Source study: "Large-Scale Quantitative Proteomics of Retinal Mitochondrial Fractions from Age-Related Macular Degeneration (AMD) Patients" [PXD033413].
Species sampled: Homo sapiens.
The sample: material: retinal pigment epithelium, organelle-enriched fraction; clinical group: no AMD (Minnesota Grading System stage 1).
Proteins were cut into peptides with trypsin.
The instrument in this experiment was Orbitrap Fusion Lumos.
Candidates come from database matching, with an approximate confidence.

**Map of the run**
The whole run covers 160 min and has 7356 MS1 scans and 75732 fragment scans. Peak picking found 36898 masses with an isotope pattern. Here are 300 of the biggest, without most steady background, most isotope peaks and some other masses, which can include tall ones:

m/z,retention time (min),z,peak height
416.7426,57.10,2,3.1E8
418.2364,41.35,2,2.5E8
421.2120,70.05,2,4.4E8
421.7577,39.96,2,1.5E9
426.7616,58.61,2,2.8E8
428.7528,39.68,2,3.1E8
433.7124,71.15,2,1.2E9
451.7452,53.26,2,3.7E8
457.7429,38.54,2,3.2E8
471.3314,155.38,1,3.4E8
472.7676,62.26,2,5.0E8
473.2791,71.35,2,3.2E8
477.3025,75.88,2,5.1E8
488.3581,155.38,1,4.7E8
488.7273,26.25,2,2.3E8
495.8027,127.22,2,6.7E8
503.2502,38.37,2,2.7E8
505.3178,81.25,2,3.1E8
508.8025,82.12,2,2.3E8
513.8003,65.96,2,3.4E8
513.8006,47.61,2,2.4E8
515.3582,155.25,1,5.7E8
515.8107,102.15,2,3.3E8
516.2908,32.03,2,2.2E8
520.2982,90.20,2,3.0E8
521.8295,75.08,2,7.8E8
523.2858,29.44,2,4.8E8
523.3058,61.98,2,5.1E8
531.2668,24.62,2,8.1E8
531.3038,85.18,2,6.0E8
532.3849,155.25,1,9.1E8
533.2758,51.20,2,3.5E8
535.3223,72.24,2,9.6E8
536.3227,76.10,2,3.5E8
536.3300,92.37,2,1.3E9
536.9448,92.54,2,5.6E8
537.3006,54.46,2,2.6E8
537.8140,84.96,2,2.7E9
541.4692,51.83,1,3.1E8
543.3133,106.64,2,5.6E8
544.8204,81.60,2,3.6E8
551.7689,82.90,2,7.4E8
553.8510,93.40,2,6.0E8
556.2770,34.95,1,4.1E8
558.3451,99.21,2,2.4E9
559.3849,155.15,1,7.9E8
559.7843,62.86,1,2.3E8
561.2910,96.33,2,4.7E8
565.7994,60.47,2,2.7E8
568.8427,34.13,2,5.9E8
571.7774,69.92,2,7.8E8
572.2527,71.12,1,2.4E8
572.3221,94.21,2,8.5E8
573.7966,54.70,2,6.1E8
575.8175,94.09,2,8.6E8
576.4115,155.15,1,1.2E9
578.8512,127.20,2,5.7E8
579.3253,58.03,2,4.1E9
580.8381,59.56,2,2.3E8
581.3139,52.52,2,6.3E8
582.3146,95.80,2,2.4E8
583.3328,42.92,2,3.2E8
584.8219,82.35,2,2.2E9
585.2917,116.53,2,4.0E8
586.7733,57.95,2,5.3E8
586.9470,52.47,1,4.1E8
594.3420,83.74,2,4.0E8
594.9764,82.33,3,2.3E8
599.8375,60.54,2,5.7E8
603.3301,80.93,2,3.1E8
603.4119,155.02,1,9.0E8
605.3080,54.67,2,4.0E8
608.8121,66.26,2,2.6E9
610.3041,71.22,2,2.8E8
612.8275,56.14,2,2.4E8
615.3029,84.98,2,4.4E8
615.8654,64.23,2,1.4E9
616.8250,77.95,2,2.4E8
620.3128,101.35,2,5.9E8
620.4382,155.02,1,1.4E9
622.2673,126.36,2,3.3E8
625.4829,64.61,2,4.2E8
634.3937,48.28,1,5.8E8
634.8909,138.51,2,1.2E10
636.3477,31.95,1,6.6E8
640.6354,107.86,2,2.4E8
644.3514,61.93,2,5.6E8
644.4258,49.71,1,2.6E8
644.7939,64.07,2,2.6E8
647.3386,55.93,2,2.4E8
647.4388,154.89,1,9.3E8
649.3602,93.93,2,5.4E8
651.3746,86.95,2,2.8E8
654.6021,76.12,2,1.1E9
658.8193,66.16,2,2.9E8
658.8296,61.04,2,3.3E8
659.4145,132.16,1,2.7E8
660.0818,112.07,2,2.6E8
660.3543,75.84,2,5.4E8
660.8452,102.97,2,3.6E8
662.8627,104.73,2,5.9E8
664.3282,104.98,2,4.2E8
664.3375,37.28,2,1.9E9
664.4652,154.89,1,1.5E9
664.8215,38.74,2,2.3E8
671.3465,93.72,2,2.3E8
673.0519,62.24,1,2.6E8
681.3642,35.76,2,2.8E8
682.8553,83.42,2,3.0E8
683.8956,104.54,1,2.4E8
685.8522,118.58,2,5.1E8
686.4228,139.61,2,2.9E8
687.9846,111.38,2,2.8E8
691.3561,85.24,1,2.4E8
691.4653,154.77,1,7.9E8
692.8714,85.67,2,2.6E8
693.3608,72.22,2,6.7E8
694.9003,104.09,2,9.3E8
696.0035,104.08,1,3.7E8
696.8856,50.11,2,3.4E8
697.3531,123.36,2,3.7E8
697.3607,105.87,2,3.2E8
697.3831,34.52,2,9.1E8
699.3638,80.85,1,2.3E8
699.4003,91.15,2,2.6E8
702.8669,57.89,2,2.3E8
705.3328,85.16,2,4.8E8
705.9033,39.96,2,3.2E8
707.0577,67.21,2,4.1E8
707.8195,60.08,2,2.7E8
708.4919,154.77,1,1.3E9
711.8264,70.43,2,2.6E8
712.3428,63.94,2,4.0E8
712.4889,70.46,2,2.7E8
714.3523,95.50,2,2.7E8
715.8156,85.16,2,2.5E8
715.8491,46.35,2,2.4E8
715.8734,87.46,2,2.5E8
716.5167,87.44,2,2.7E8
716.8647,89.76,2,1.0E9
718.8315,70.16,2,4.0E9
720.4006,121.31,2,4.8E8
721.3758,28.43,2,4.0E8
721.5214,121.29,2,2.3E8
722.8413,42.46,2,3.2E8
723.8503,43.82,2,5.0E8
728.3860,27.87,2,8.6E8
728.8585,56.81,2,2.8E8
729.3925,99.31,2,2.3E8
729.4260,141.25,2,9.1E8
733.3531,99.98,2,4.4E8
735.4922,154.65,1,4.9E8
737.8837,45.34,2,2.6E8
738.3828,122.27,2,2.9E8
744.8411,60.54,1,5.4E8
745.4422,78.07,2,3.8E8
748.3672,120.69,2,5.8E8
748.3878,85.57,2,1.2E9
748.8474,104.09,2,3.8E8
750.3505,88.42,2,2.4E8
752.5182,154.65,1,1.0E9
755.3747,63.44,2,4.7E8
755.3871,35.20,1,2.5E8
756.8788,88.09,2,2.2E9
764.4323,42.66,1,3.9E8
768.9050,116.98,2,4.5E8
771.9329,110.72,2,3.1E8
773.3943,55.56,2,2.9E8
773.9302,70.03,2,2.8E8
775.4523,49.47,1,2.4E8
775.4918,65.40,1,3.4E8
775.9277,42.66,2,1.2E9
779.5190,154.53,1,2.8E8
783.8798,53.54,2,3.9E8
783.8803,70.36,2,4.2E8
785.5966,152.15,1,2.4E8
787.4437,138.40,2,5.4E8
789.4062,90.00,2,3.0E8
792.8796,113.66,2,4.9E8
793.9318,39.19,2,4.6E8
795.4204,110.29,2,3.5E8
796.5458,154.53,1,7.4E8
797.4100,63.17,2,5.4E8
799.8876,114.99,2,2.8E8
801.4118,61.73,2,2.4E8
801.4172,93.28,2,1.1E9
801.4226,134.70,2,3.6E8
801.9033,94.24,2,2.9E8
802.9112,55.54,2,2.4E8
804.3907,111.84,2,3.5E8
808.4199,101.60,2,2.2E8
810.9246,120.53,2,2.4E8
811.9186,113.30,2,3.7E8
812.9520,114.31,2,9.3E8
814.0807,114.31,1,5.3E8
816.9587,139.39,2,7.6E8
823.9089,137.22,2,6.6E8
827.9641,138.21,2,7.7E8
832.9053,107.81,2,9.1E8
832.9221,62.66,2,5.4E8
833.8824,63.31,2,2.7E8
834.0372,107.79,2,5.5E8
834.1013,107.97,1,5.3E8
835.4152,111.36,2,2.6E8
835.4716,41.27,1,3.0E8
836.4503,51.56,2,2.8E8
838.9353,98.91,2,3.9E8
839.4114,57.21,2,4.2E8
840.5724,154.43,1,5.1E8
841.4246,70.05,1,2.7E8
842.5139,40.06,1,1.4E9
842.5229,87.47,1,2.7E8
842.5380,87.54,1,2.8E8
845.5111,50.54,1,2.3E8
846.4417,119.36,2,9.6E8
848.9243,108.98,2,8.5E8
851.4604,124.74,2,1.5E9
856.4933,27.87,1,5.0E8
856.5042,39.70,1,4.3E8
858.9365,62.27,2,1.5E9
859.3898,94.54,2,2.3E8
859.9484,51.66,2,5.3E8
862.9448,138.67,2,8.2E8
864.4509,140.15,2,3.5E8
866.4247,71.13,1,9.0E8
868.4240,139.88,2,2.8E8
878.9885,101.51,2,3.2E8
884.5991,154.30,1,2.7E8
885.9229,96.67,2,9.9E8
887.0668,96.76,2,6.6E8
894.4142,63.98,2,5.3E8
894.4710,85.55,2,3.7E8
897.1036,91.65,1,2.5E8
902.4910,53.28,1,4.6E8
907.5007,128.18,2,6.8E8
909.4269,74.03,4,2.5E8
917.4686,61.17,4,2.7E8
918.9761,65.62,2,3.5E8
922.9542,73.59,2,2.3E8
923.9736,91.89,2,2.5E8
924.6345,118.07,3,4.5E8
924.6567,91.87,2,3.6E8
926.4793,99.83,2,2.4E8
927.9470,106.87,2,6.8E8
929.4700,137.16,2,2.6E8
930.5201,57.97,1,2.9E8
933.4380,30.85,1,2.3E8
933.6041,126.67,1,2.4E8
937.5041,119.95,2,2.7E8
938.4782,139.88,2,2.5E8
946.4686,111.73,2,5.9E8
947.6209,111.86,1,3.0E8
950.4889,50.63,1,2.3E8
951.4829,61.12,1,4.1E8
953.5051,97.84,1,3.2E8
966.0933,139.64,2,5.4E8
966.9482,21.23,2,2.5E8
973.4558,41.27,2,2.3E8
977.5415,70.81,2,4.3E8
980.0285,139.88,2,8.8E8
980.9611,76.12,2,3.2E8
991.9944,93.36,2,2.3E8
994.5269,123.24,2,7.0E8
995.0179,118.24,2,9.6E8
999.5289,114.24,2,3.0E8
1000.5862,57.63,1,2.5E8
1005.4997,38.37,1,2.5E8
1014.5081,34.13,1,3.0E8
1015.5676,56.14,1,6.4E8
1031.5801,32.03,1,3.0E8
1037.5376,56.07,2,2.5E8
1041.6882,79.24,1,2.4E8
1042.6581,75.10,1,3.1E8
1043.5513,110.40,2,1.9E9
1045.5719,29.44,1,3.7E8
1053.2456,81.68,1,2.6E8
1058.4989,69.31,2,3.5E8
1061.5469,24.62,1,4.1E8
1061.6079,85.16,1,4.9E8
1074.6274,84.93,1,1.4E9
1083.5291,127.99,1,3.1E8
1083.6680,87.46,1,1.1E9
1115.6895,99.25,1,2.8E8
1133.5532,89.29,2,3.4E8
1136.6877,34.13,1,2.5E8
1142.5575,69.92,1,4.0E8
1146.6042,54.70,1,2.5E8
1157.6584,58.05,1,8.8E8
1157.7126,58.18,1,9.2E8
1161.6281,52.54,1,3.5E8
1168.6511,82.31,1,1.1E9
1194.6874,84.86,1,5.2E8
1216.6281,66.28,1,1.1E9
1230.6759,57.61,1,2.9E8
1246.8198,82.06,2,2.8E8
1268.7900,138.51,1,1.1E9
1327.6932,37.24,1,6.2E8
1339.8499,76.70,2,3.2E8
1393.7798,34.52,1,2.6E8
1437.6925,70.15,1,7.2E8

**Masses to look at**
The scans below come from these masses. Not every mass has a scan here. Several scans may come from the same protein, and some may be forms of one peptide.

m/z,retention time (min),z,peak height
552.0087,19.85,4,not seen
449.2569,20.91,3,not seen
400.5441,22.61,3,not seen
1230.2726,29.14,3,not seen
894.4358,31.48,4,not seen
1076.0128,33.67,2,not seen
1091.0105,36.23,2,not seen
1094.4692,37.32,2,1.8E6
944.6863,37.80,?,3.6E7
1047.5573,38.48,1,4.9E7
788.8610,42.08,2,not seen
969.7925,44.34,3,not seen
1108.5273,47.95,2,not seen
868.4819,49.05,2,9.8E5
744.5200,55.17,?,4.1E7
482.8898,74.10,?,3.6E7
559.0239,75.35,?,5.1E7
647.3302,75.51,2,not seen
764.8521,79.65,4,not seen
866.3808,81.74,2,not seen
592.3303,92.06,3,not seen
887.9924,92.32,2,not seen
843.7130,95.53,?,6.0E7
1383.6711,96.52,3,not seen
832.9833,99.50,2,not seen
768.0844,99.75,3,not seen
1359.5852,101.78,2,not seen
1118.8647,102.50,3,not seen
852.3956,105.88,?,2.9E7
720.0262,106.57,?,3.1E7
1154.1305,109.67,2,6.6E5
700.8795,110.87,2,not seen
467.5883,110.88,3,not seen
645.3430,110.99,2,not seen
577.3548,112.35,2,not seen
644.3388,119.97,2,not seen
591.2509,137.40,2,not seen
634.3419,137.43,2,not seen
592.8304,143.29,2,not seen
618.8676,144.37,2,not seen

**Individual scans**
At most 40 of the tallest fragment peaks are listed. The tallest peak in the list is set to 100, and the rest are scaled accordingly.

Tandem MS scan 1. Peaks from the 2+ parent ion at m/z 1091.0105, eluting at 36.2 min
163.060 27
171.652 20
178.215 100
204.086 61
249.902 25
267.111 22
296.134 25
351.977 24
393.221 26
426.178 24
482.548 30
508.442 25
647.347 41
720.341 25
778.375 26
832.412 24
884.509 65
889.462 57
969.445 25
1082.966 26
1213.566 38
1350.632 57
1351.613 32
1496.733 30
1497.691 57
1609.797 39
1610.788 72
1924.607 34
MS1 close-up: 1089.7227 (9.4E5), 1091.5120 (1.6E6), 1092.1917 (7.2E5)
Top hit: SAHEFLFHYC(+57.02)GQHLHAAR
Match probability: 90%
Other contenders: n/a
Source protein: Arylsulfatase D (ARSD, P51689)
Peak assignments:
* 889.46 = y8
* 1609.80 = y13
* 296.13 = b3
* 832.41 = b7
* 969.45 = b8
* 1610.79 = y13 iso1

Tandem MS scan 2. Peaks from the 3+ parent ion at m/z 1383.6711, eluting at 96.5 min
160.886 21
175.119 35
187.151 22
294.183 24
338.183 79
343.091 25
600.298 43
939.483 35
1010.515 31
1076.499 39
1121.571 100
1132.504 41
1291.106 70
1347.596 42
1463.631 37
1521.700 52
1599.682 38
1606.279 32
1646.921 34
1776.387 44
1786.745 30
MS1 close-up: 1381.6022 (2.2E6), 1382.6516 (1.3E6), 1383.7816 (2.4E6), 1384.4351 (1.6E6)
Top hit: VKEENPEIAVSASTIPEQIQSLSVHDSQGPPNANEDYR
Match probability: 60%
Other contenders: n/a
Source protein: STE20/SPS1-related proline-alanine-rich protein kinase (STK39, Q9UEW8), if the peptide is right
Peak assignments:
* 175.12 = y1
* 338.18 = y2
* 1132.50 = y10
* 1347.60 = y12
* 1599.68 = y14
* 1291.11 = y23^2+
* 600.30 = b5
* 939.48 = b8
* 1010.52 = b9

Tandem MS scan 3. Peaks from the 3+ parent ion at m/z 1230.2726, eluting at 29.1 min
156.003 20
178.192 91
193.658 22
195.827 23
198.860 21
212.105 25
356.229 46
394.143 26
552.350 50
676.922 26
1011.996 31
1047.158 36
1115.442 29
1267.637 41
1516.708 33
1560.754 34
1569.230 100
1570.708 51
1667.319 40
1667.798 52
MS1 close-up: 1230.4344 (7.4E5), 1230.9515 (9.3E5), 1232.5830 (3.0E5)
Top hit: KLNPVPGSYPTQSC(+57.02)HPHLSPSHPVSQTQHASGQK
Match probability: 60%
Other contenders: n/a
Source protein: Rhomboid domain-containing protein 2 (RHBDD2, Q6NTF9), if the peptide is right
Peak assignments:
* 1267.64 = y12
* 1569.23 = y29^2+
* 356.23 = b3
* 552.35 = b5

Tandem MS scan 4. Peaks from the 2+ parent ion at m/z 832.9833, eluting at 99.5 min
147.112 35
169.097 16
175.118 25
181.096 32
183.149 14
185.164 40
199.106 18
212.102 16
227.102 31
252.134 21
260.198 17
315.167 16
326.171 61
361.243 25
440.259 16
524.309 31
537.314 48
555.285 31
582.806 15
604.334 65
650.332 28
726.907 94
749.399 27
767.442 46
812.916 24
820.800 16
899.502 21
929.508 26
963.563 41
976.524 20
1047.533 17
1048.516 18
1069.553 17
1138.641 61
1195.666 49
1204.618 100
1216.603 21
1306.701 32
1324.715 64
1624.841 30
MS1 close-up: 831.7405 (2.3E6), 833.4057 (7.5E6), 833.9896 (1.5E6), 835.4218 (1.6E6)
Top hit: LVKEGPFGTLVYTIK
Match probability: 99%
Other contenders: n/a
Source protein: Metalloproteinase inhibitor 3 (TIMP3, P35625)
Peak assignments:
* 147.11 = y1
* 260.20 = y2
* 361.24 = y3
* 524.31 = y4
* 1138.64 = y10
* 1195.67 = y11
* 1324.72 = y12
* 726.91 = y13^2+
* 929.51 = b9
* 1306.70 = y12-H2O
* 767.44 = y14-H2O^2+
* 185.16 = a2
* 315.17 = internal KEG

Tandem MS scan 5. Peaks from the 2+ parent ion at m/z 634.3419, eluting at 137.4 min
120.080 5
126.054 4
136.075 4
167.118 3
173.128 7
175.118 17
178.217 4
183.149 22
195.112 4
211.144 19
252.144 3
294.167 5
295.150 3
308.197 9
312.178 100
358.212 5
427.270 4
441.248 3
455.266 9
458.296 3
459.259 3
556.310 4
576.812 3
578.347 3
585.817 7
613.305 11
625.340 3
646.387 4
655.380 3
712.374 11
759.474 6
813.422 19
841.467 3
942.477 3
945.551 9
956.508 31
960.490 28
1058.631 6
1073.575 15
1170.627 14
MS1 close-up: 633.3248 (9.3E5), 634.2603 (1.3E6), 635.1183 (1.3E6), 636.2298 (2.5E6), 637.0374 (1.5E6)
Top hit: PPLFTVSVDHR
Match probability: 99%
Other contenders: n/a
Source protein: Translocon-associated protein subunit delta (SSR4, P51571)
Peak assignments:
* 175.12 = y1
* 312.18 = y2
* 613.31 = y5
* 712.37 = y6
* 813.42 = y7
* 960.49 = y8
* 1073.58 = y9
* 1170.63 = y10
* 585.82 = y10^2+
* 195.11 = b2
* 308.20 = b3
* 455.27 = b4
* 556.31 = b5
* 655.38 = b6
* 956.51 = b9
* 294.17 = y2-H2O
* 295.15 = y2-NH3
* 942.48 = y8-H2O
* 576.81 = y10-H2O^2+
* 167.12 = a2
* 427.27 = a4
* 625.34 = precursor-H2O^2+
* 183.15 = internal PL-CO
* 211.14 = internal PL
* 358.21 = internal PLF
* 459.26 = internal PLFT
* 120.08 = immonium F

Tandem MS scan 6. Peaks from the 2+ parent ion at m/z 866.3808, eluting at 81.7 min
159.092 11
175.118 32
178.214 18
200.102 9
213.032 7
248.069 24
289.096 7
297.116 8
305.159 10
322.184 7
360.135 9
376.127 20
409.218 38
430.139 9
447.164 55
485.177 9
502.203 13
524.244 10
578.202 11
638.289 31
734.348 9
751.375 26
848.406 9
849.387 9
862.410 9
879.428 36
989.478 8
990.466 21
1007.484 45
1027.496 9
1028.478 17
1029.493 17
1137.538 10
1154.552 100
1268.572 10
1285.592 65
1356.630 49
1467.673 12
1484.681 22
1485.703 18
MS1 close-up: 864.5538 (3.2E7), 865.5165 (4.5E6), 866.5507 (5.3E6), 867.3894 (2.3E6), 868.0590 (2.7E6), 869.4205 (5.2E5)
Top hit: SC(+57.02)QAMFQQINDSFR
Match probability: 99%
Other contenders: n/a
Source protein: Enhancer of mRNA-decapping protein 4 (EDC4, Q6P2E9)
Peak assignments:
* 175.12 = y1
* 322.18 = y2
* 409.22 = y3
* 524.24 = y4
* 638.29 = y5
* 751.38 = y6
* 879.43 = y7
* 1007.48 = y8
* 1154.55 = y9
* 1285.59 = y10
* 1356.63 = y11
* 1484.68 = y12
* 248.07 = b2
* 376.13 = b3
* 447.16 = b4
* 578.20 = b5
* 305.16 = y2-NH3
* 734.35 = y6-NH3
* 989.48 = y8-H2O
* 990.47 = y8-NH3
* 1268.57 = y10-NH3
* 1467.67 = y12-NH3
* 430.14 = b4-NH3
* 200.10 = internal QA
* 289.10 = internal C(+57.02)Q
* 360.14 = internal C(+57.02)QA

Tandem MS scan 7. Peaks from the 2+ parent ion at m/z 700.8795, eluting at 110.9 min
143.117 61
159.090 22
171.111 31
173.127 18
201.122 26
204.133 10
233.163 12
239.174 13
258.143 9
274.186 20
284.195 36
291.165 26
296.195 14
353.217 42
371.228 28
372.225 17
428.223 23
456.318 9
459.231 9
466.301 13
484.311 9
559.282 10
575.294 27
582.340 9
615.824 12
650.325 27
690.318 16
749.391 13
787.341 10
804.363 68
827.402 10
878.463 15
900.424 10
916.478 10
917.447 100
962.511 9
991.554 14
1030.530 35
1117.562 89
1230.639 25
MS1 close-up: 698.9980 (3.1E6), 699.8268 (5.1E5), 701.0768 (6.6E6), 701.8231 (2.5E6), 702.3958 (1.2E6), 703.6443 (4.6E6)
Top hit: GLLSLLNDFHSGK
Match probability: 99%
Other contenders: n/a
Source protein: Coiled-coil domain-containing protein 28A (CCDC28A, Q8IWP9)
Peak assignments:
* 204.13 = y2
* 291.17 = y3
* 428.22 = y4
* 575.29 = y5
* 690.32 = y6
* 804.36 = y7
* 917.45 = y8
* 459.23 = y8^2+
* 1030.53 = y9
* 1117.56 = y10
* 559.28 = y10^2+
* 1230.64 = y11
* 615.82 = y11^2+
* 171.11 = b2
* 284.20 = b3
* 371.23 = b4
* 484.31 = b5
* 787.34 = y7-NH3
* 900.42 = y8-NH3
* 353.22 = b4-H2O
* 466.30 = b5-H2O
* 143.12 = a2
* 456.32 = a5
* 173.13 = internal LS-CO
* 201.12 = internal LS

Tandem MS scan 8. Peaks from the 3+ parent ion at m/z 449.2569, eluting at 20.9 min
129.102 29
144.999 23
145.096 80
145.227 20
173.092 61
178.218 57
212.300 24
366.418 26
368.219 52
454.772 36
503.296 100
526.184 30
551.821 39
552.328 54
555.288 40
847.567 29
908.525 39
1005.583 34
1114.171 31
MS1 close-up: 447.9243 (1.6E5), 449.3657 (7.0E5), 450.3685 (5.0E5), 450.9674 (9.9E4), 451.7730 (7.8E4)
Top hit: TAAPPPKKPEGPR
Match probability: 90%
Other contenders: n/a
Source protein: Mitochondrial potassium channel ATP-binding subunit (ABCB8, Q9NUT2)
Peak assignments:
* 555.29 = y5
* 908.53 = y8
* 454.77 = y8^2+
* 1005.58 = y9
* 503.30 = y9^2+
* 551.82 = y10^2+
* 368.22 = y10^3+
* 173.09 = b2
* 145.10 = a2

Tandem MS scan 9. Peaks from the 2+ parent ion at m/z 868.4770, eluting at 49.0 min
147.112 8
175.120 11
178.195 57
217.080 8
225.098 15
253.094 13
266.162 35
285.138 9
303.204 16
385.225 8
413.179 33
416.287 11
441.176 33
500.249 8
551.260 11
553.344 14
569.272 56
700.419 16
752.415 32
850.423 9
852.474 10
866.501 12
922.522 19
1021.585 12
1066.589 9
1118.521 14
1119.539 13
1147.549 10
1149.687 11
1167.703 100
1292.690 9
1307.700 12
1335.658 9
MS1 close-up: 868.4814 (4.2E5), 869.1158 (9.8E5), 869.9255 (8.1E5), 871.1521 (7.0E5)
Top hit: TSDHKPVSALFHIGVK
Match probability: 90%
Other contenders: n/a
Source protein: Inositol polyphosphate 5-phosphatase OCRL (OCRL, Q01968)
Peak assignments:
* 147.11 = y1
* 303.20 = y3
* 416.29 = y4
* 553.34 = y5
* 700.42 = y6
* 1167.70 = y11
* 441.18 = b4
* 569.27 = b5
* 1149.69 = y11-H2O
* 551.26 = b5-H2O
* 413.18 = a4
* 225.10 = internal DH-CO
* 253.09 = internal DH
* 266.16 = internal HK
* 285.14 = internal FH

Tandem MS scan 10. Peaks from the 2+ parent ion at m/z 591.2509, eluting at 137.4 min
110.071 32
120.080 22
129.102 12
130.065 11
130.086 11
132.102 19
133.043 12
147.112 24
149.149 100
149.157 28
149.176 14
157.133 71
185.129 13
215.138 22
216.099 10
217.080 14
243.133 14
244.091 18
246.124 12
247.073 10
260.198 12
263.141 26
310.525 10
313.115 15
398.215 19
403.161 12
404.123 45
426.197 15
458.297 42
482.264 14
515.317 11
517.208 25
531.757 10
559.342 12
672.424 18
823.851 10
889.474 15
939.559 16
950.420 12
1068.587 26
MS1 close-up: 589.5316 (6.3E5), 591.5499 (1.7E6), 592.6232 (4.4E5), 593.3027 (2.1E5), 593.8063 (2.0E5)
Top hit: NEC(+57.02)LWTDML
Match probability: 99%
Other contenders: n/a
Source protein: Metalloproteinase inhibitor 3 (TIMP3, P35625)
Peak assignments:
* 132.10 = y1
* 263.14 = y2
* 244.09 = b2
* 404.12 = b3
* 517.21 = b4
* 216.10 = a2
* 133.04 = immonium C(cam)

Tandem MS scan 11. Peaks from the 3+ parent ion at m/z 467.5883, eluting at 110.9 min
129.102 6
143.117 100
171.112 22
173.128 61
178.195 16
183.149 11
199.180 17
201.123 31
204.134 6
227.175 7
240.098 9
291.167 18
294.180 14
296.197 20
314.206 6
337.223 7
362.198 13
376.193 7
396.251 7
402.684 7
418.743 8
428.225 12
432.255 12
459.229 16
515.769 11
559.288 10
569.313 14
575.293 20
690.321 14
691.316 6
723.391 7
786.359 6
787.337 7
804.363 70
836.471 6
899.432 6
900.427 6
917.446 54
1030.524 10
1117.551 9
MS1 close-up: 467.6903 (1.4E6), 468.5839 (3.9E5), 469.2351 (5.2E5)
Same neutral mass as scan 7, in a different charge state and at about the same time. Recurring here: scan 7's y5, y6, y7, y8, y8^2+, y9, y10 and y10^2+.
Top hit: GLLSLLNDFHSGK
Match probability: 99%
Other contenders: n/a
Source protein: Coiled-coil domain-containing protein 28A (CCDC28A, Q8IWP9)
Peak assignments:
* 204.13 = y2
* 291.17 = y3
* 428.23 = y4
* 575.29 = y5
* 690.32 = y6
* 804.36 = y7
* 402.68 = y7^2+
* 917.45 = y8
* 459.23 = y8^2+
* 1030.52 = y9
* 515.77 = y9^2+
* 1117.55 = y10
* 559.29 = y10^2+
* 171.11 = b2
* 129.10 = y1-H2O
* 786.36 = y7-H2O
* 787.34 = y7-NH3
* 899.43 = y8-H2O
* 900.43 = y8-NH3
* 143.12 = a2
* 173.13 = internal LS-CO
* 199.18 = internal LL-CO
* 201.12 = internal LS
* 227.18 = internal LL
* 296.20 = internal LLS-H2O
* 314.21 = internal LLS

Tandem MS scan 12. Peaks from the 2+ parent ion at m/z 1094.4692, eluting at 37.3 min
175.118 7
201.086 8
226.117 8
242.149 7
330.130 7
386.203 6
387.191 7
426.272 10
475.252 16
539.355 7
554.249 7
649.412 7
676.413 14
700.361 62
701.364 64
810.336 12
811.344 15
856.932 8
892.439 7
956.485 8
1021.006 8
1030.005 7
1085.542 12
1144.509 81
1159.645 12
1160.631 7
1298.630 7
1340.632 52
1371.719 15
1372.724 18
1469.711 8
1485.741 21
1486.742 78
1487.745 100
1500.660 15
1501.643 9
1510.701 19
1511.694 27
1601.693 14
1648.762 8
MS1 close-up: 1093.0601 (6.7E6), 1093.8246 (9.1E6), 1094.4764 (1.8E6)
Top hit: AEEEQTC(+57.02)PVPQEEEEEVR
Match probability: 90%
Other contenders: n/a
Source protein: Adiponectin receptor protein 1 (ADIPOR1, Q96A54)
Peak assignments:
* 175.12 = y1
* 1144.51 = y9
* 1340.63 = y11
* 1500.66 = y12
* 1601.69 = y13
* 201.09 = b2
* 330.13 = b3
* 386.20 = y3-NH3
Likely co-fragmented peptide: LALQLHPDRNPDDPQAQEK, 2+, precursor 1093.05. Ions: b4 426.27, y4 475.25, b5 539.36, b6 676.41, y6 700.36, b13 1485.74

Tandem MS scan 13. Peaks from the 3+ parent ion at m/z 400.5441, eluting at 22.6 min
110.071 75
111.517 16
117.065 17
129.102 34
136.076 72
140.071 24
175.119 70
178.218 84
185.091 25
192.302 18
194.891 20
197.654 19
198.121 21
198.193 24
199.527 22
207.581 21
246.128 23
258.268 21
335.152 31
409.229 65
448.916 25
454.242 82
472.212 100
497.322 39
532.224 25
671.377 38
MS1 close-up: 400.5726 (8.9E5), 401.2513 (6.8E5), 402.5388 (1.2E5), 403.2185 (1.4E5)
Top hit: unidentified

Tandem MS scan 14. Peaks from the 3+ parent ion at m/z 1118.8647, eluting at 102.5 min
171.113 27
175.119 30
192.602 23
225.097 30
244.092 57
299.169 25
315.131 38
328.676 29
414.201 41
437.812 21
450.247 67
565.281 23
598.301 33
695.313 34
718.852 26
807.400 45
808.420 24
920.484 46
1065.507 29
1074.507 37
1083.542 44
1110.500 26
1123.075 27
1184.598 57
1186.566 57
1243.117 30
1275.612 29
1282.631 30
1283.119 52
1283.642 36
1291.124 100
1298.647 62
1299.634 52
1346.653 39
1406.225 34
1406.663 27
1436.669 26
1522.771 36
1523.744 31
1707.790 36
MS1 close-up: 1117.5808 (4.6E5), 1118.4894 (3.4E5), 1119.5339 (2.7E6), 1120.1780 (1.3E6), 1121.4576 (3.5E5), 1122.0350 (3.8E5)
Top hit: VAQDMTQPLSHYYINASHNTYLIEDQFR
Match probability: 90%
Other contenders: n/a
Source protein: Inactive phospholipase C-like protein 1 (PLCL1, Q15111)
Peak assignments:
* 175.12 = y1
* 450.25 = y3
* 565.28 = y4
* 807.40 = y6
* 920.48 = y7
* 1083.54 = y8
* 1184.60 = y9
* 1298.65 = y10
* 1707.79 = y14
* 1291.12 = y21^2+
* 171.11 = b2
* 299.17 = b3
* 414.20 = b4
* 1065.51 = y17-NH3^2+
* 1282.63 = y21-NH3^2+
* 1346.65 = y22-NH3^2+
* 225.10 = internal SH
* 244.09 = internal QD
* 315.13 = internal AQD
* 598.30 = internal PLSHY

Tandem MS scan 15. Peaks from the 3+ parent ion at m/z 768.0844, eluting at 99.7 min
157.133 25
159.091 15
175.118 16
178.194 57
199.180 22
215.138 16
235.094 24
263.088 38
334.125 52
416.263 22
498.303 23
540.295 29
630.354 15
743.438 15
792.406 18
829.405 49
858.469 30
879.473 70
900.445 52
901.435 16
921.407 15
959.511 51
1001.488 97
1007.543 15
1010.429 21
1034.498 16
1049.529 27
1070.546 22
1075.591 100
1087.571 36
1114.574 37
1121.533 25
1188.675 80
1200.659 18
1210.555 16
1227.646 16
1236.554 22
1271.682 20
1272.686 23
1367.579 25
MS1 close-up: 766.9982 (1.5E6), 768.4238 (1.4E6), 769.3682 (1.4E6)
Top hit: ALAFHPIEPVLITASEDHTLK
Match probability: 90%
Other contenders: n/a
Source protein: Striatin (STRN, O43815)
Peak assignments:
* 498.30 = y4
* 829.41 = y7
* 900.45 = y8
* 1001.49 = y9
* 1114.57 = y10
* 1227.65 = y11
* 540.30 = b5
* 879.47 = b8
* 1075.59 = b10
* 1188.68 = b11
* 157.13 = a2
* 215.14 = internal IT
Likely co-fragmented peptide: MMALQTDIVDLQR, 2+, precursor 767.39. Ions: y1 175.12, b2 263.09, b3 334.13, y3 416.26, y5 630.35, y6 743.44, y7 858.47, y8 959.51, y9 1087.57, y10 1200.66

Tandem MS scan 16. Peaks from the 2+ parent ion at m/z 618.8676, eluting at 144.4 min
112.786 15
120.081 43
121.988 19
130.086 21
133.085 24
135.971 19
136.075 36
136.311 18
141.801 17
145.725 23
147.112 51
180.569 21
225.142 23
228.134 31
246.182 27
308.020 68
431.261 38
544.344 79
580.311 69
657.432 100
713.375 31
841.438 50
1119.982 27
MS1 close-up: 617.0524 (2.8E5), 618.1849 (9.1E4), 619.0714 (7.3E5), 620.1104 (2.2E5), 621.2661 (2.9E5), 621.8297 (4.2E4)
Top hit: (-17.03)-QLLNQILNAVK
Match probability: 99%
Other contenders: n/a
Source protein: Brefeldin A-inhibited guanine nucleotide-exchange protein 3 (ARFGEF3, Q5TH69)
Peak assignments:
* 147.11 = y1
* 246.18 = y2
* 431.26 = y4
* 544.34 = y5
* 657.43 = y6
* 580.31 = b5
* 130.09 = y1-NH3
* 228.13 = internal LN

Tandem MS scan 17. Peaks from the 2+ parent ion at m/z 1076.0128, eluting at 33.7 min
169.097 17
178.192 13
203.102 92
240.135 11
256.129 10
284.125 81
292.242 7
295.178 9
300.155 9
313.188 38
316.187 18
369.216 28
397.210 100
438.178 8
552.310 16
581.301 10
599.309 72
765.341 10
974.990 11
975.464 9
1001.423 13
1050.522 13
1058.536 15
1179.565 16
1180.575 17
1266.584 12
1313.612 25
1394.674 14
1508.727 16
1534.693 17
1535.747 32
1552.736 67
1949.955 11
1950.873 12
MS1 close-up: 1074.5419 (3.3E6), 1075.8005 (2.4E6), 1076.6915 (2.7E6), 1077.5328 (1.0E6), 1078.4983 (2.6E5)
Top hit: APAPSKPGESQESQGTPGELPS
Match probability: 90%
Other contenders: n/a
Source protein: G-protein coupled receptor 157 (GPR157, Q5UAW9)
Peak assignments:
* 203.10 = y2
* 316.19 = y3
* 599.31 = y6
* 169.10 = b2
* 240.14 = b3
* 552.31 = b6
* 1050.52 = b11
* 1179.57 = b12
* 1266.58 = b13
* 1394.67 = b14
* 1552.74 = b16
* 581.30 = y6-H2O
* 1534.69 = b16-H2O
* 256.13 = internal APS
* 284.13 = internal PGE
* 295.18 = internal PSK-H2O
* 300.16 = internal GEL
* 313.19 = internal PSK
* 397.21 = internal PGEL
* 1180.58 = b12 iso1

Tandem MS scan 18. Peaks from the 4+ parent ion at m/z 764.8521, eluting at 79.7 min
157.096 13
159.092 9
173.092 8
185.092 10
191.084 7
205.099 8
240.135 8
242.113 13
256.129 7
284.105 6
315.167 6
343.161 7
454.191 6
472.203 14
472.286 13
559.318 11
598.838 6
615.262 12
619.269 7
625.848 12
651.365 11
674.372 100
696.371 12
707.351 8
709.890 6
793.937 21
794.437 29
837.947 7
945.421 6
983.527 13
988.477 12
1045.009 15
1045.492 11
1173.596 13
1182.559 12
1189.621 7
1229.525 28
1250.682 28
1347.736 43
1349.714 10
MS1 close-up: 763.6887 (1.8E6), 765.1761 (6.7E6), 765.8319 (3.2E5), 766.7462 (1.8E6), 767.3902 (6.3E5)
Top hit: ATSMATMNC(+57.02)LNDC(+57.02)FHILQLQHASHQK
Match probability: 60%
Other contenders: n/a
Source protein: Oxysterol-binding protein-related protein 11 (OSBPL11, Q9BXB4), if the peptide is right
Peak assignments:
* 707.35 = y6
* 1189.62 = y10
* 793.94 = y13^2+
* 988.48 = y16^2+
* 1045.01 = y17^2+
* 173.09 = b2
* 242.11 = b3-H2O
* 794.44 = y13^2+ iso1
Likely co-fragmented peptide: SPSAEFSPAAPPGISSIHSPSLR, 3+, precursor 764.72. Ions: b2 185.09, b4 343.16, b5 472.20, y4 472.29, y5 559.32, b6 619.27, y6 696.37, b10 945.42, y12 1250.68, y13 1347.74

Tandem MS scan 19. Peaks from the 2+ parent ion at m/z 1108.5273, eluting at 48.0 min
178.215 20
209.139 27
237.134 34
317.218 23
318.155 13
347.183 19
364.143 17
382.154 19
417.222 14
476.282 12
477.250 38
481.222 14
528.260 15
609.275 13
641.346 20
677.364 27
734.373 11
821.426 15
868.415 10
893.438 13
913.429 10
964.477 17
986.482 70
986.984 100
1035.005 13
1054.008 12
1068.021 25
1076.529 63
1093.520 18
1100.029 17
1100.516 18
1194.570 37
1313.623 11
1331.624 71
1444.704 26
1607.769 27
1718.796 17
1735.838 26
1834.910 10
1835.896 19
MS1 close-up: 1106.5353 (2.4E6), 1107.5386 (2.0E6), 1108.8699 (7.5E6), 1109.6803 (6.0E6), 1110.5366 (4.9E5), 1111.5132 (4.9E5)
Top hit: M(+15.99)PHVQYIHTEASESLC(+57.02)GLK
Match probability: 99%
Other contenders: n/a
Source protein: Metalloproteinase inhibitor 3 (TIMP3, P35625)
Peak assignments:
* 317.22 = y3
* 477.25 = y4
* 677.36 = y6
* 893.44 = y8
* 964.48 = y9
* 1093.52 = y10
* 1194.57 = y11
* 1331.62 = y12
* 1444.70 = y13
* 1607.77 = y14
* 1735.84 = y15
* 868.42 = y15^2+
* 1834.91 = y16
* 986.48 = y17^2+
* 1035.01 = y18^2+
* 382.15 = b3
* 481.22 = b4
* 609.28 = b5
* 1313.62 = y12-H2O
* 1718.80 = y15-NH3
* 318.16 = b3-CH4SO
* 364.14 = b3-H2O
* 417.22 = b4-CH4SO
* 821.43 = b7-CH4SO
* 1076.53 = precursor-CH4SO^2+
* 209.14 = internal HV-CO
* 237.13 = internal HV
* 528.26 = internal HVQY
* 986.98 = y17^2+ iso1

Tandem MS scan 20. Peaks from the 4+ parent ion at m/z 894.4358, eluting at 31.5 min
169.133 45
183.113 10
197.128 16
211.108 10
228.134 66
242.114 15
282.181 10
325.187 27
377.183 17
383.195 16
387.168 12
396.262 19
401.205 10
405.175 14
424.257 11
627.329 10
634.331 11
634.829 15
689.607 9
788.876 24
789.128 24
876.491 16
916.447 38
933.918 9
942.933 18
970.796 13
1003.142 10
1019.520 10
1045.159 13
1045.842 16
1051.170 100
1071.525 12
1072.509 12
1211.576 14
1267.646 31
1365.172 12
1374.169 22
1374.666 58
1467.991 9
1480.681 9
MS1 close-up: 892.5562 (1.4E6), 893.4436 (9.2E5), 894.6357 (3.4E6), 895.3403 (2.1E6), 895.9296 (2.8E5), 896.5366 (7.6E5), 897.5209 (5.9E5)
Top hit: LNPVPGSYPTQSC(+71.04)HPHLSPSHPVSQTQHASGQK
Match probability: 30%
Other contenders: n/a
Source protein: Rhomboid domain-containing protein 2 (RHBDD2, Q6NTF9), if the peptide is right
Peak assignments:
* 627.33 = y6
* 1071.53 = y10
* 1267.65 = y12
* 634.33 = y12^2+
* 1374.17 = y25^2+
* 916.45 = y25^3+
* 970.80 = y26^3+
* 1051.17 = y29^3+
* 228.13 = b2
* 325.19 = b3
* 424.26 = b4
* 1365.17 = y25-H2O^2+
* 211.11 = b2-NH3
* 396.26 = a4
* 169.13 = internal PV-CO
* 197.13 = internal PV
* 242.11 = internal PGS
* 634.83 = y12^2+ iso1
* 1374.67 = y25^2+ iso1

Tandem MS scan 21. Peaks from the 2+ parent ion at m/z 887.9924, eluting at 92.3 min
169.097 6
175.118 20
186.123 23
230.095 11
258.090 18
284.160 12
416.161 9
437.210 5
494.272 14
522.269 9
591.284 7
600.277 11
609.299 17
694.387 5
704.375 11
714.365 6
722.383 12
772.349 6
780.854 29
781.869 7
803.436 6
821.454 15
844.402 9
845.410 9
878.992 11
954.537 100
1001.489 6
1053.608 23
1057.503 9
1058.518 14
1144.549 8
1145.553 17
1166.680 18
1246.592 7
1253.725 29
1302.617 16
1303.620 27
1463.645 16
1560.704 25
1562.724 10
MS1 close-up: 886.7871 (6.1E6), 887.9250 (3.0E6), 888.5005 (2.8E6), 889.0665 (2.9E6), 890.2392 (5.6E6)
Top hit: VIDGHSLVPLLQGAEAR
Match probability: 90%
Other contenders: n/a
Source protein: Arylsulfatase D (ARSD, P51689)
Peak assignments:
* 175.12 = y1
* 954.54 = y9
* 1053.61 = y10
* 1166.68 = y11
* 1253.73 = y12
* 522.27 = b5
* 609.30 = b6
* 722.38 = b7
* 821.45 = b8
* 591.28 = b6-H2O
* 704.38 = b7-H2O
* 803.44 = b8-H2O
* 494.27 = a5
* 694.39 = a7
* 878.99 = precursor-H2O^2+

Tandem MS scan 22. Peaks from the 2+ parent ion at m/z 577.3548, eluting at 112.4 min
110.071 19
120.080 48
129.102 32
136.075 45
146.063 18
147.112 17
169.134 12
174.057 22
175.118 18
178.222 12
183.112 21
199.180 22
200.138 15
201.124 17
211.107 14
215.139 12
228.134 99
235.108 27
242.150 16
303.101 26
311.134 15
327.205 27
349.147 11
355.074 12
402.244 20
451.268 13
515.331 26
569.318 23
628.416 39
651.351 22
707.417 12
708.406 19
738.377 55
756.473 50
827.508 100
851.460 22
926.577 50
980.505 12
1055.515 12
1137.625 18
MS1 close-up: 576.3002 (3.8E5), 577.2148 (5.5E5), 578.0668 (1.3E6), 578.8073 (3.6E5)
Top hit: LNVAQLLLNR
Match probability: 99%
Other contenders: n/a
Source protein: Ankyrin-1 (ANK1, P16157)
Peak assignments:
* 175.12 = y1
* 402.24 = y3
* 515.33 = y4
* 628.42 = y5
* 756.47 = y6
* 827.51 = y7
* 926.58 = y8
* 228.13 = b2
* 327.21 = b3
* 211.11 = b2-NH3
* 200.14 = a2
* 242.15 = internal QL

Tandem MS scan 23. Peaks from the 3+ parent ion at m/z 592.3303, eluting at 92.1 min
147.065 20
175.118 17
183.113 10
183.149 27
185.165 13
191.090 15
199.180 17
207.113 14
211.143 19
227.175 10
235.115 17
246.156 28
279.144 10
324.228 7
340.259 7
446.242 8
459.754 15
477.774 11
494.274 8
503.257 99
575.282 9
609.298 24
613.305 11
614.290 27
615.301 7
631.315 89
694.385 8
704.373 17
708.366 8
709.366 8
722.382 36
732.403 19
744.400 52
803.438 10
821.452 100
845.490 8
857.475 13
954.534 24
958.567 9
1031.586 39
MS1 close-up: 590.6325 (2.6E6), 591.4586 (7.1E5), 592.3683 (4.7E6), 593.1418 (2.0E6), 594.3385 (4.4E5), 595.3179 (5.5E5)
Same neutral mass as scan 21, at another charge and at about the same time. Shared peaks include scan 21's b6, b7, b8, y1 and y9.
Top hit: VIDGHSLVPLLQGAEAR
Match probability: 99%
Other contenders: n/a
Source protein: Arylsulfatase D (ARSD, P51689)
Peak assignments:
* 175.12 = y1
* 246.16 = y2
* 503.26 = y5
* 631.32 = y6
* 744.40 = y7
* 857.48 = y8
* 954.53 = y9
* 477.77 = y9^2+
* 609.30 = b6
* 722.38 = b7
* 821.45 = b8
* 459.75 = b9^2+
* 1031.59 = b10
* 613.31 = y6-H2O
* 614.29 = y6-NH3
* 704.37 = b7-H2O
* 803.44 = b8-H2O
* 185.17 = a2
* 694.39 = a7
* 183.15 = internal PL-CO
* 199.18 = internal LL-CO
* 211.14 = internal PL
* 227.18 = internal LL
* 324.23 = internal PLL

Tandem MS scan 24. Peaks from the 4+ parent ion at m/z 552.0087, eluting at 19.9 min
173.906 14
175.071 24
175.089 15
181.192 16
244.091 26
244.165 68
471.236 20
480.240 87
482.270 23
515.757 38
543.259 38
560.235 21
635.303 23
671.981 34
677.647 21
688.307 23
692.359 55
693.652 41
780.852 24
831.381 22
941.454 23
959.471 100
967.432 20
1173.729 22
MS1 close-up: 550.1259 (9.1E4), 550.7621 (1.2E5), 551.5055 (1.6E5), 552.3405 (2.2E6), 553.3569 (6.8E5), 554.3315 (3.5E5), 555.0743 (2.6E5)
Top hit: SSQDVKGEEGSAAPDQHTHPK
Match probability: 90%
Other contenders: n/a
Source protein: Cyclic nucleotide-gated channel beta-1 (CNGB1, Q14028)
Peak assignments:
* 244.17 = y2
* 482.27 = y4
* 959.47 = y8
* 480.24 = y8^2+
* 515.76 = y9^2+
* 780.85 = y15^2+
* 677.65 = y19^3+
* 175.07 = b2
* 831.38 = b8
* 941.45 = y8-H2O
* 471.24 = y8-H2O^2+
* 244.09 = internal QD

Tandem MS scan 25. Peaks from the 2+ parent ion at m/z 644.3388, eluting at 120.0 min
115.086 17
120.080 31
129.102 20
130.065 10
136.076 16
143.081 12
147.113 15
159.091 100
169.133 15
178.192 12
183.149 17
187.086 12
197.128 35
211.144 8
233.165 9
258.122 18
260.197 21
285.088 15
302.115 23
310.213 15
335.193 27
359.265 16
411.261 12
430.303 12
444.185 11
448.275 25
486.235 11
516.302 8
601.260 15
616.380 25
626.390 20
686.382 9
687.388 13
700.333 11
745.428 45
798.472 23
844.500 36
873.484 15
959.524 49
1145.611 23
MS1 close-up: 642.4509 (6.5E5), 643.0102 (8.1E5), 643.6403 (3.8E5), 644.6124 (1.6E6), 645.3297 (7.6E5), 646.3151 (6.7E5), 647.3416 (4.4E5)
Top hit: AAWDVEWAVLK
Match probability: 99%
Other contenders: n/a
Source protein: Microtubule cross-linking factor 1 (MTCL1, Q9Y4B5)
Peak assignments:
* 147.11 = y1
* 260.20 = y2
* 359.27 = y3
* 430.30 = y4
* 616.38 = y5
* 745.43 = y6
* 844.50 = y7
* 959.52 = y8
* 1145.61 = y9
* 143.08 = b2
* 444.19 = b4
* 129.10 = y1-H2O
* 115.09 = a2
* 258.12 = internal AW
* 302.12 = internal WD
* 486.24 = internal VEWA
* 159.09 = immonium W

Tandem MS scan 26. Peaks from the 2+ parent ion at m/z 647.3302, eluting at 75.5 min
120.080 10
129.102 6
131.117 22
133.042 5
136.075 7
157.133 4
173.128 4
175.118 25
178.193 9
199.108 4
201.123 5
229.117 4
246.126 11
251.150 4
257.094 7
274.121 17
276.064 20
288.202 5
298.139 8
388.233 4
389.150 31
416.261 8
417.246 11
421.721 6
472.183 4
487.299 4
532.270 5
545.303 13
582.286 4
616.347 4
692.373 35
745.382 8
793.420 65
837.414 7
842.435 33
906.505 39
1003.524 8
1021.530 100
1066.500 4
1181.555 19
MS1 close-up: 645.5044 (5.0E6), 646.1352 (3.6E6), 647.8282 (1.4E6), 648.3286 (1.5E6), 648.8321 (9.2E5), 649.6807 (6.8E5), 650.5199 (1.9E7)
Top hit: unknown
Seems to contain ions of: LC(+57.02)DLTFEQIR, 2+, precursor 647.83. Ions: y1 175.12, b2 274.12, y2 288.20, b3 389.15, y3 416.26, y4 545.30, y5 692.37, y6 793.42, y7 906.51, y8 1021.53, y9 1181.56

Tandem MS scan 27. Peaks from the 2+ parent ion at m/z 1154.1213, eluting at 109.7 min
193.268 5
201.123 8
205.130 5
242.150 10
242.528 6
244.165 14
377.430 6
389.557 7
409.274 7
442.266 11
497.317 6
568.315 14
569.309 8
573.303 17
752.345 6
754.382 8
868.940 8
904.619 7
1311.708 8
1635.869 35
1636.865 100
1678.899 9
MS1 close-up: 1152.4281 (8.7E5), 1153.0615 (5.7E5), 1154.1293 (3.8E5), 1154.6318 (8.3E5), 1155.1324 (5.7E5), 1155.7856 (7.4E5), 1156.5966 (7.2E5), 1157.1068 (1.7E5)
Top hit: SLLQMVPLDEGASERPLQVPK
Match probability: 90%
Other contenders: n/a
Source protein: Inositol polyphosphate 5-phosphatase OCRL (OCRL, Q01968)
Peak assignments:
* 244.17 = y2
* 1635.87 = y15
* 201.12 = b2
* 442.27 = b4
* 573.30 = b5

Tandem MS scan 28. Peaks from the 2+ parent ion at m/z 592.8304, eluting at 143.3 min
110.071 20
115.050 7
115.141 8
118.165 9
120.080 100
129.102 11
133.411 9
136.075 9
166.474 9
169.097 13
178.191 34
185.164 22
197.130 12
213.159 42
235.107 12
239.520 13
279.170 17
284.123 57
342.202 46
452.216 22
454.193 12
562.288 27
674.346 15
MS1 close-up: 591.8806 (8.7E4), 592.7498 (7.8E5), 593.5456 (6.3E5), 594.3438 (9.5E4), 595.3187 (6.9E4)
Top hit: IVELPAPADFL
Match probability: 80%
Other contenders: n/a
Source protein: Enhancer of mRNA-decapping protein 4 (EDC4, Q6P2E9), if the peptide is right
Peak assignments:
* 279.17 = y2
* 562.29 = y5
* 213.16 = b2
* 342.20 = b3
* 185.16 = a2
* 169.10 = internal PA
* 284.12 = internal PAD
* 452.22 = internal PAPAD
* 120.08 = immonium F

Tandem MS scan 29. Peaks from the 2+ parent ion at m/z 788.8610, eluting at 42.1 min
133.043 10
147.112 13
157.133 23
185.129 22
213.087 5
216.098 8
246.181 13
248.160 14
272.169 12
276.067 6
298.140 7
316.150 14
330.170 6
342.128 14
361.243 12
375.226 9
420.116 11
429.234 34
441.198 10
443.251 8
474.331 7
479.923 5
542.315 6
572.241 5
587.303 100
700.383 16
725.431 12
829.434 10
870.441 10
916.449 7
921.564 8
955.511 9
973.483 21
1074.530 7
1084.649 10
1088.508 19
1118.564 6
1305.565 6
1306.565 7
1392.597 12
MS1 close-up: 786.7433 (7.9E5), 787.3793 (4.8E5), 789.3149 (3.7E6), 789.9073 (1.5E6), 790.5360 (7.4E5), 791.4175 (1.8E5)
Top hit: LASGC(+57.02)DGSEIPDEVK
Match probability: 99%
Other contenders: n/a
Source protein: STE20/SPS1-related proline-alanine-rich protein kinase (STK39, Q9UEW8)
Peak assignments:
* 147.11 = y1
* 246.18 = y2
* 375.23 = y3
* 587.30 = y5
* 700.38 = y6
* 829.43 = y7
* 973.48 = y9
* 1088.51 = y10
* 1305.57 = y12
* 1392.60 = y13
* 185.13 = b2
* 157.13 = a2
* 213.09 = internal PD
* 216.10 = internal ASG
* 276.07 = internal C(+57.02)D
* 342.13 = internal PDE
* 420.12 = internal SGC(+57.02)D
* 441.20 = internal PDEV
* 133.04 = immonium C(cam)
* 1306.57 = y12 iso1

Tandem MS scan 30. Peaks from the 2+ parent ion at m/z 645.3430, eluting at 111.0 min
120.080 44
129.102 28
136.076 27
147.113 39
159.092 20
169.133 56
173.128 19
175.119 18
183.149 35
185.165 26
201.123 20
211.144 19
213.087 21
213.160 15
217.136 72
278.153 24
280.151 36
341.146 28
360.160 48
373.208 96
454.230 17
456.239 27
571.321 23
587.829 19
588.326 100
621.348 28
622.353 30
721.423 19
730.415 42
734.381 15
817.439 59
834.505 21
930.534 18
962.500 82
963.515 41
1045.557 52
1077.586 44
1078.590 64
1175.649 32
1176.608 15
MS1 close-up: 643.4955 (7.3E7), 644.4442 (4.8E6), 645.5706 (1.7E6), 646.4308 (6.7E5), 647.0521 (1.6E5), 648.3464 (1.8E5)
Top hit: LMDISPFLPEK
Match probability: 99%
Other contenders: n/a
Source protein: Microtubule cross-linking factor 1 (MTCL1, Q9Y4B5)
Peak assignments:
* 147.11 = y1
* 373.21 = y3
* 730.42 = y6
* 817.44 = y7
* 930.53 = y8
* 1045.56 = y9
* 1176.61 = y10
* 360.16 = b3
* 129.10 = y1-H2O
* 217.14 = a2
* 120.08 = immonium F

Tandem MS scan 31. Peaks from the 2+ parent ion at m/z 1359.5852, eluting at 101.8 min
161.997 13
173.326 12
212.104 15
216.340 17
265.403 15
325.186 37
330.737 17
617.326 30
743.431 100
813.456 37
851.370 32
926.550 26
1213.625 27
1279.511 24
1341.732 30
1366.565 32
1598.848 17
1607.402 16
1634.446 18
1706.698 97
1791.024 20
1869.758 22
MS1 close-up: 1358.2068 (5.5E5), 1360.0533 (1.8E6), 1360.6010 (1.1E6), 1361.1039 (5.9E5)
Top hit: YTPYPNLYPDQSPSEDWTMEER
Match probability: 60%
Other contenders: n/a
Source protein: H(+)/Cl(-) exchange transporter 6 (CLCN6, P51797), if the peptide is right
Peak assignments:
* 851.37 = y6
* 1279.51 = y10
* 1366.57 = y11
* 1706.70 = y14
* 1869.76 = y15
* 325.19 = internal PNL

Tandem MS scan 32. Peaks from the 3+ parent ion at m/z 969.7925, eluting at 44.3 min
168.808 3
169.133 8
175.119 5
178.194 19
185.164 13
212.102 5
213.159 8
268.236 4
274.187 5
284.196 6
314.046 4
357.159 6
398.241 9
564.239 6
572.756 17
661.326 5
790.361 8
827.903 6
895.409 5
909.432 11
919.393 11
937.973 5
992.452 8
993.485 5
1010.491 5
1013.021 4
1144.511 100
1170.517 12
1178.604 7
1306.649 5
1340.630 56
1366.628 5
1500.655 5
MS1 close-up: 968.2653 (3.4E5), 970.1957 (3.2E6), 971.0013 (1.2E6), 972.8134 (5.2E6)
Against scan 12, this peptide measures about 719.43 Da heavier. Shared peaks include scan 12's y1, y9, y11 and y12.
Top hit: VIANPPKAEEEQTC(+57.02)PVPQEEEEEVR
Match probability: 99%
Other contenders: n/a
Source protein: Adiponectin receptor protein 1 (ADIPOR1, Q96A54)
Peak assignments:
* 175.12 = y1
* 274.19 = y2
* 661.33 = y5
* 790.36 = y6
* 919.39 = y7
* 1144.51 = y9
* 572.76 = y9^2+
* 1340.63 = y11
* 1500.66 = y12
* 213.16 = b2
* 284.20 = b3
* 398.24 = b4
* 1178.60 = b11
* 1306.65 = b12
* 564.24 = y9-NH3^2+
* 185.16 = a2
* 212.10 = internal NP
* 357.16 = internal C(+57.02)PV

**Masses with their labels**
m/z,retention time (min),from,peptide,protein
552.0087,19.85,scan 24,SSQDVKGEEGSAAPDQHTHPK,CNGB1
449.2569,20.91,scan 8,TAAPPPKKPEGPR,ABCB8
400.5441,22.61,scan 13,no label,-
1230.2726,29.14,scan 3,KLNPVPGSYPTQSC(+57.02)HPHLSPSHPVSQTQHASGQK (uncertain),"RHBDD2, if the peptide is right"
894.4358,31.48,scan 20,LNPVPGSYPTQSC(+71.04)HPHLSPSHPVSQTQHASGQK (only a guess),"RHBDD2, if the peptide is right"
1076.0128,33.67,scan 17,APAPSKPGESQESQGTPGELPS,GPR157
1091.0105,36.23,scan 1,SAHEFLFHYC(+57.02)GQHLHAAR,ARSD
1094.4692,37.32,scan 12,AEEEQTC(+57.02)PVPQEEEEEVR,ADIPOR1
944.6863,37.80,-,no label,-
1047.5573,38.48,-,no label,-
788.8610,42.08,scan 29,LASGC(+57.02)DGSEIPDEVK,STK39
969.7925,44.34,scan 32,VIANPPKAEEEQTC(+57.02)PVPQEEEEEVR,ADIPOR1
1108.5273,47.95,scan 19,M(+15.99)PHVQYIHTEASESLC(+57.02)GLK,TIMP3
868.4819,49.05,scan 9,TSDHKPVSALFHIGVK,OCRL
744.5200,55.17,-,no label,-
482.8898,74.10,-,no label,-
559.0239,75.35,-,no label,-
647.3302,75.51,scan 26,no label,-
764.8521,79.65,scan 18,ATSMATMNC(+57.02)LNDC(+57.02)FHILQLQHASHQK (uncertain),"OSBPL11, if the peptide is right"
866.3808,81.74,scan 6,SC(+57.02)QAMFQQINDSFR,EDC4
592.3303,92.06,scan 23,VIDGHSLVPLLQGAEAR,ARSD
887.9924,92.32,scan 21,VIDGHSLVPLLQGAEAR,ARSD
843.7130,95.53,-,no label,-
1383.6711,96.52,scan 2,VKEENPEIAVSASTIPEQIQSLSVHDSQGPPNANEDYR (uncertain),"STK39, if the peptide is right"
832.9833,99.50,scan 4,LVKEGPFGTLVYTIK,TIMP3
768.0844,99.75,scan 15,ALAFHPIEPVLITASEDHTLK,STRN
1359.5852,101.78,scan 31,YTPYPNLYPDQSPSEDWTMEER (uncertain),"CLCN6, if the peptide is right"
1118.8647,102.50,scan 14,VAQDMTQPLSHYYINASHNTYLIEDQFR,PLCL1
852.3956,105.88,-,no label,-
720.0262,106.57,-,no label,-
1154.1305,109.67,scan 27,SLLQMVPLDEGASERPLQVPK,OCRL
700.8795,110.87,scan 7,GLLSLLNDFHSGK,CCDC28A
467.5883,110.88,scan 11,GLLSLLNDFHSGK,CCDC28A
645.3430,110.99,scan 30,LMDISPFLPEK,MTCL1
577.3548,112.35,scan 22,LNVAQLLLNR,ANK1
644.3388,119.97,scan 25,AAWDVEWAVLK,MTCL1
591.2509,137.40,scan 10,NEC(+57.02)LWTDML,TIMP3
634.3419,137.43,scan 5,PPLFTVSVDHR,SSR4
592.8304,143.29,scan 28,IVELPAPADFL (uncertain),"EDC4, if the peptide is right"
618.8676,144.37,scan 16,(-17.03)-QLLNQILNAVK,ARFGEF3

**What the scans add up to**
- Scans 1, 21 and 23: 2 peptides of Arylsulfatase D (ARSD, P51689). These scans cover residues 434-468 of its 593 residues.
- Scans 4, 10 and 19: 3 peptides of Metalloproteinase inhibitor 3 (TIMP3, P35625). These scans cover residues 51-65, 76-94 and 161-169 of its 211 residues.
- Scans 9 and 27: 2 peptides of Inositol polyphosphate 5-phosphatase OCRL (OCRL, Q01968). These scans cover residues 521-536 and 716-736 of its 901 residues.
- Scans 12 and 32: 2 peptides of Adiponectin receptor protein 1 (ADIPOR1, Q96A54). These scans cover residues 41-65 of its 375 residues.
- Scans 25 and 30: 2 peptides of Microtubule cross-linking factor 1 (MTCL1, Q9Y4B5). These scans cover residues 1172-1182 and 1395-1405 of its 1905 residues.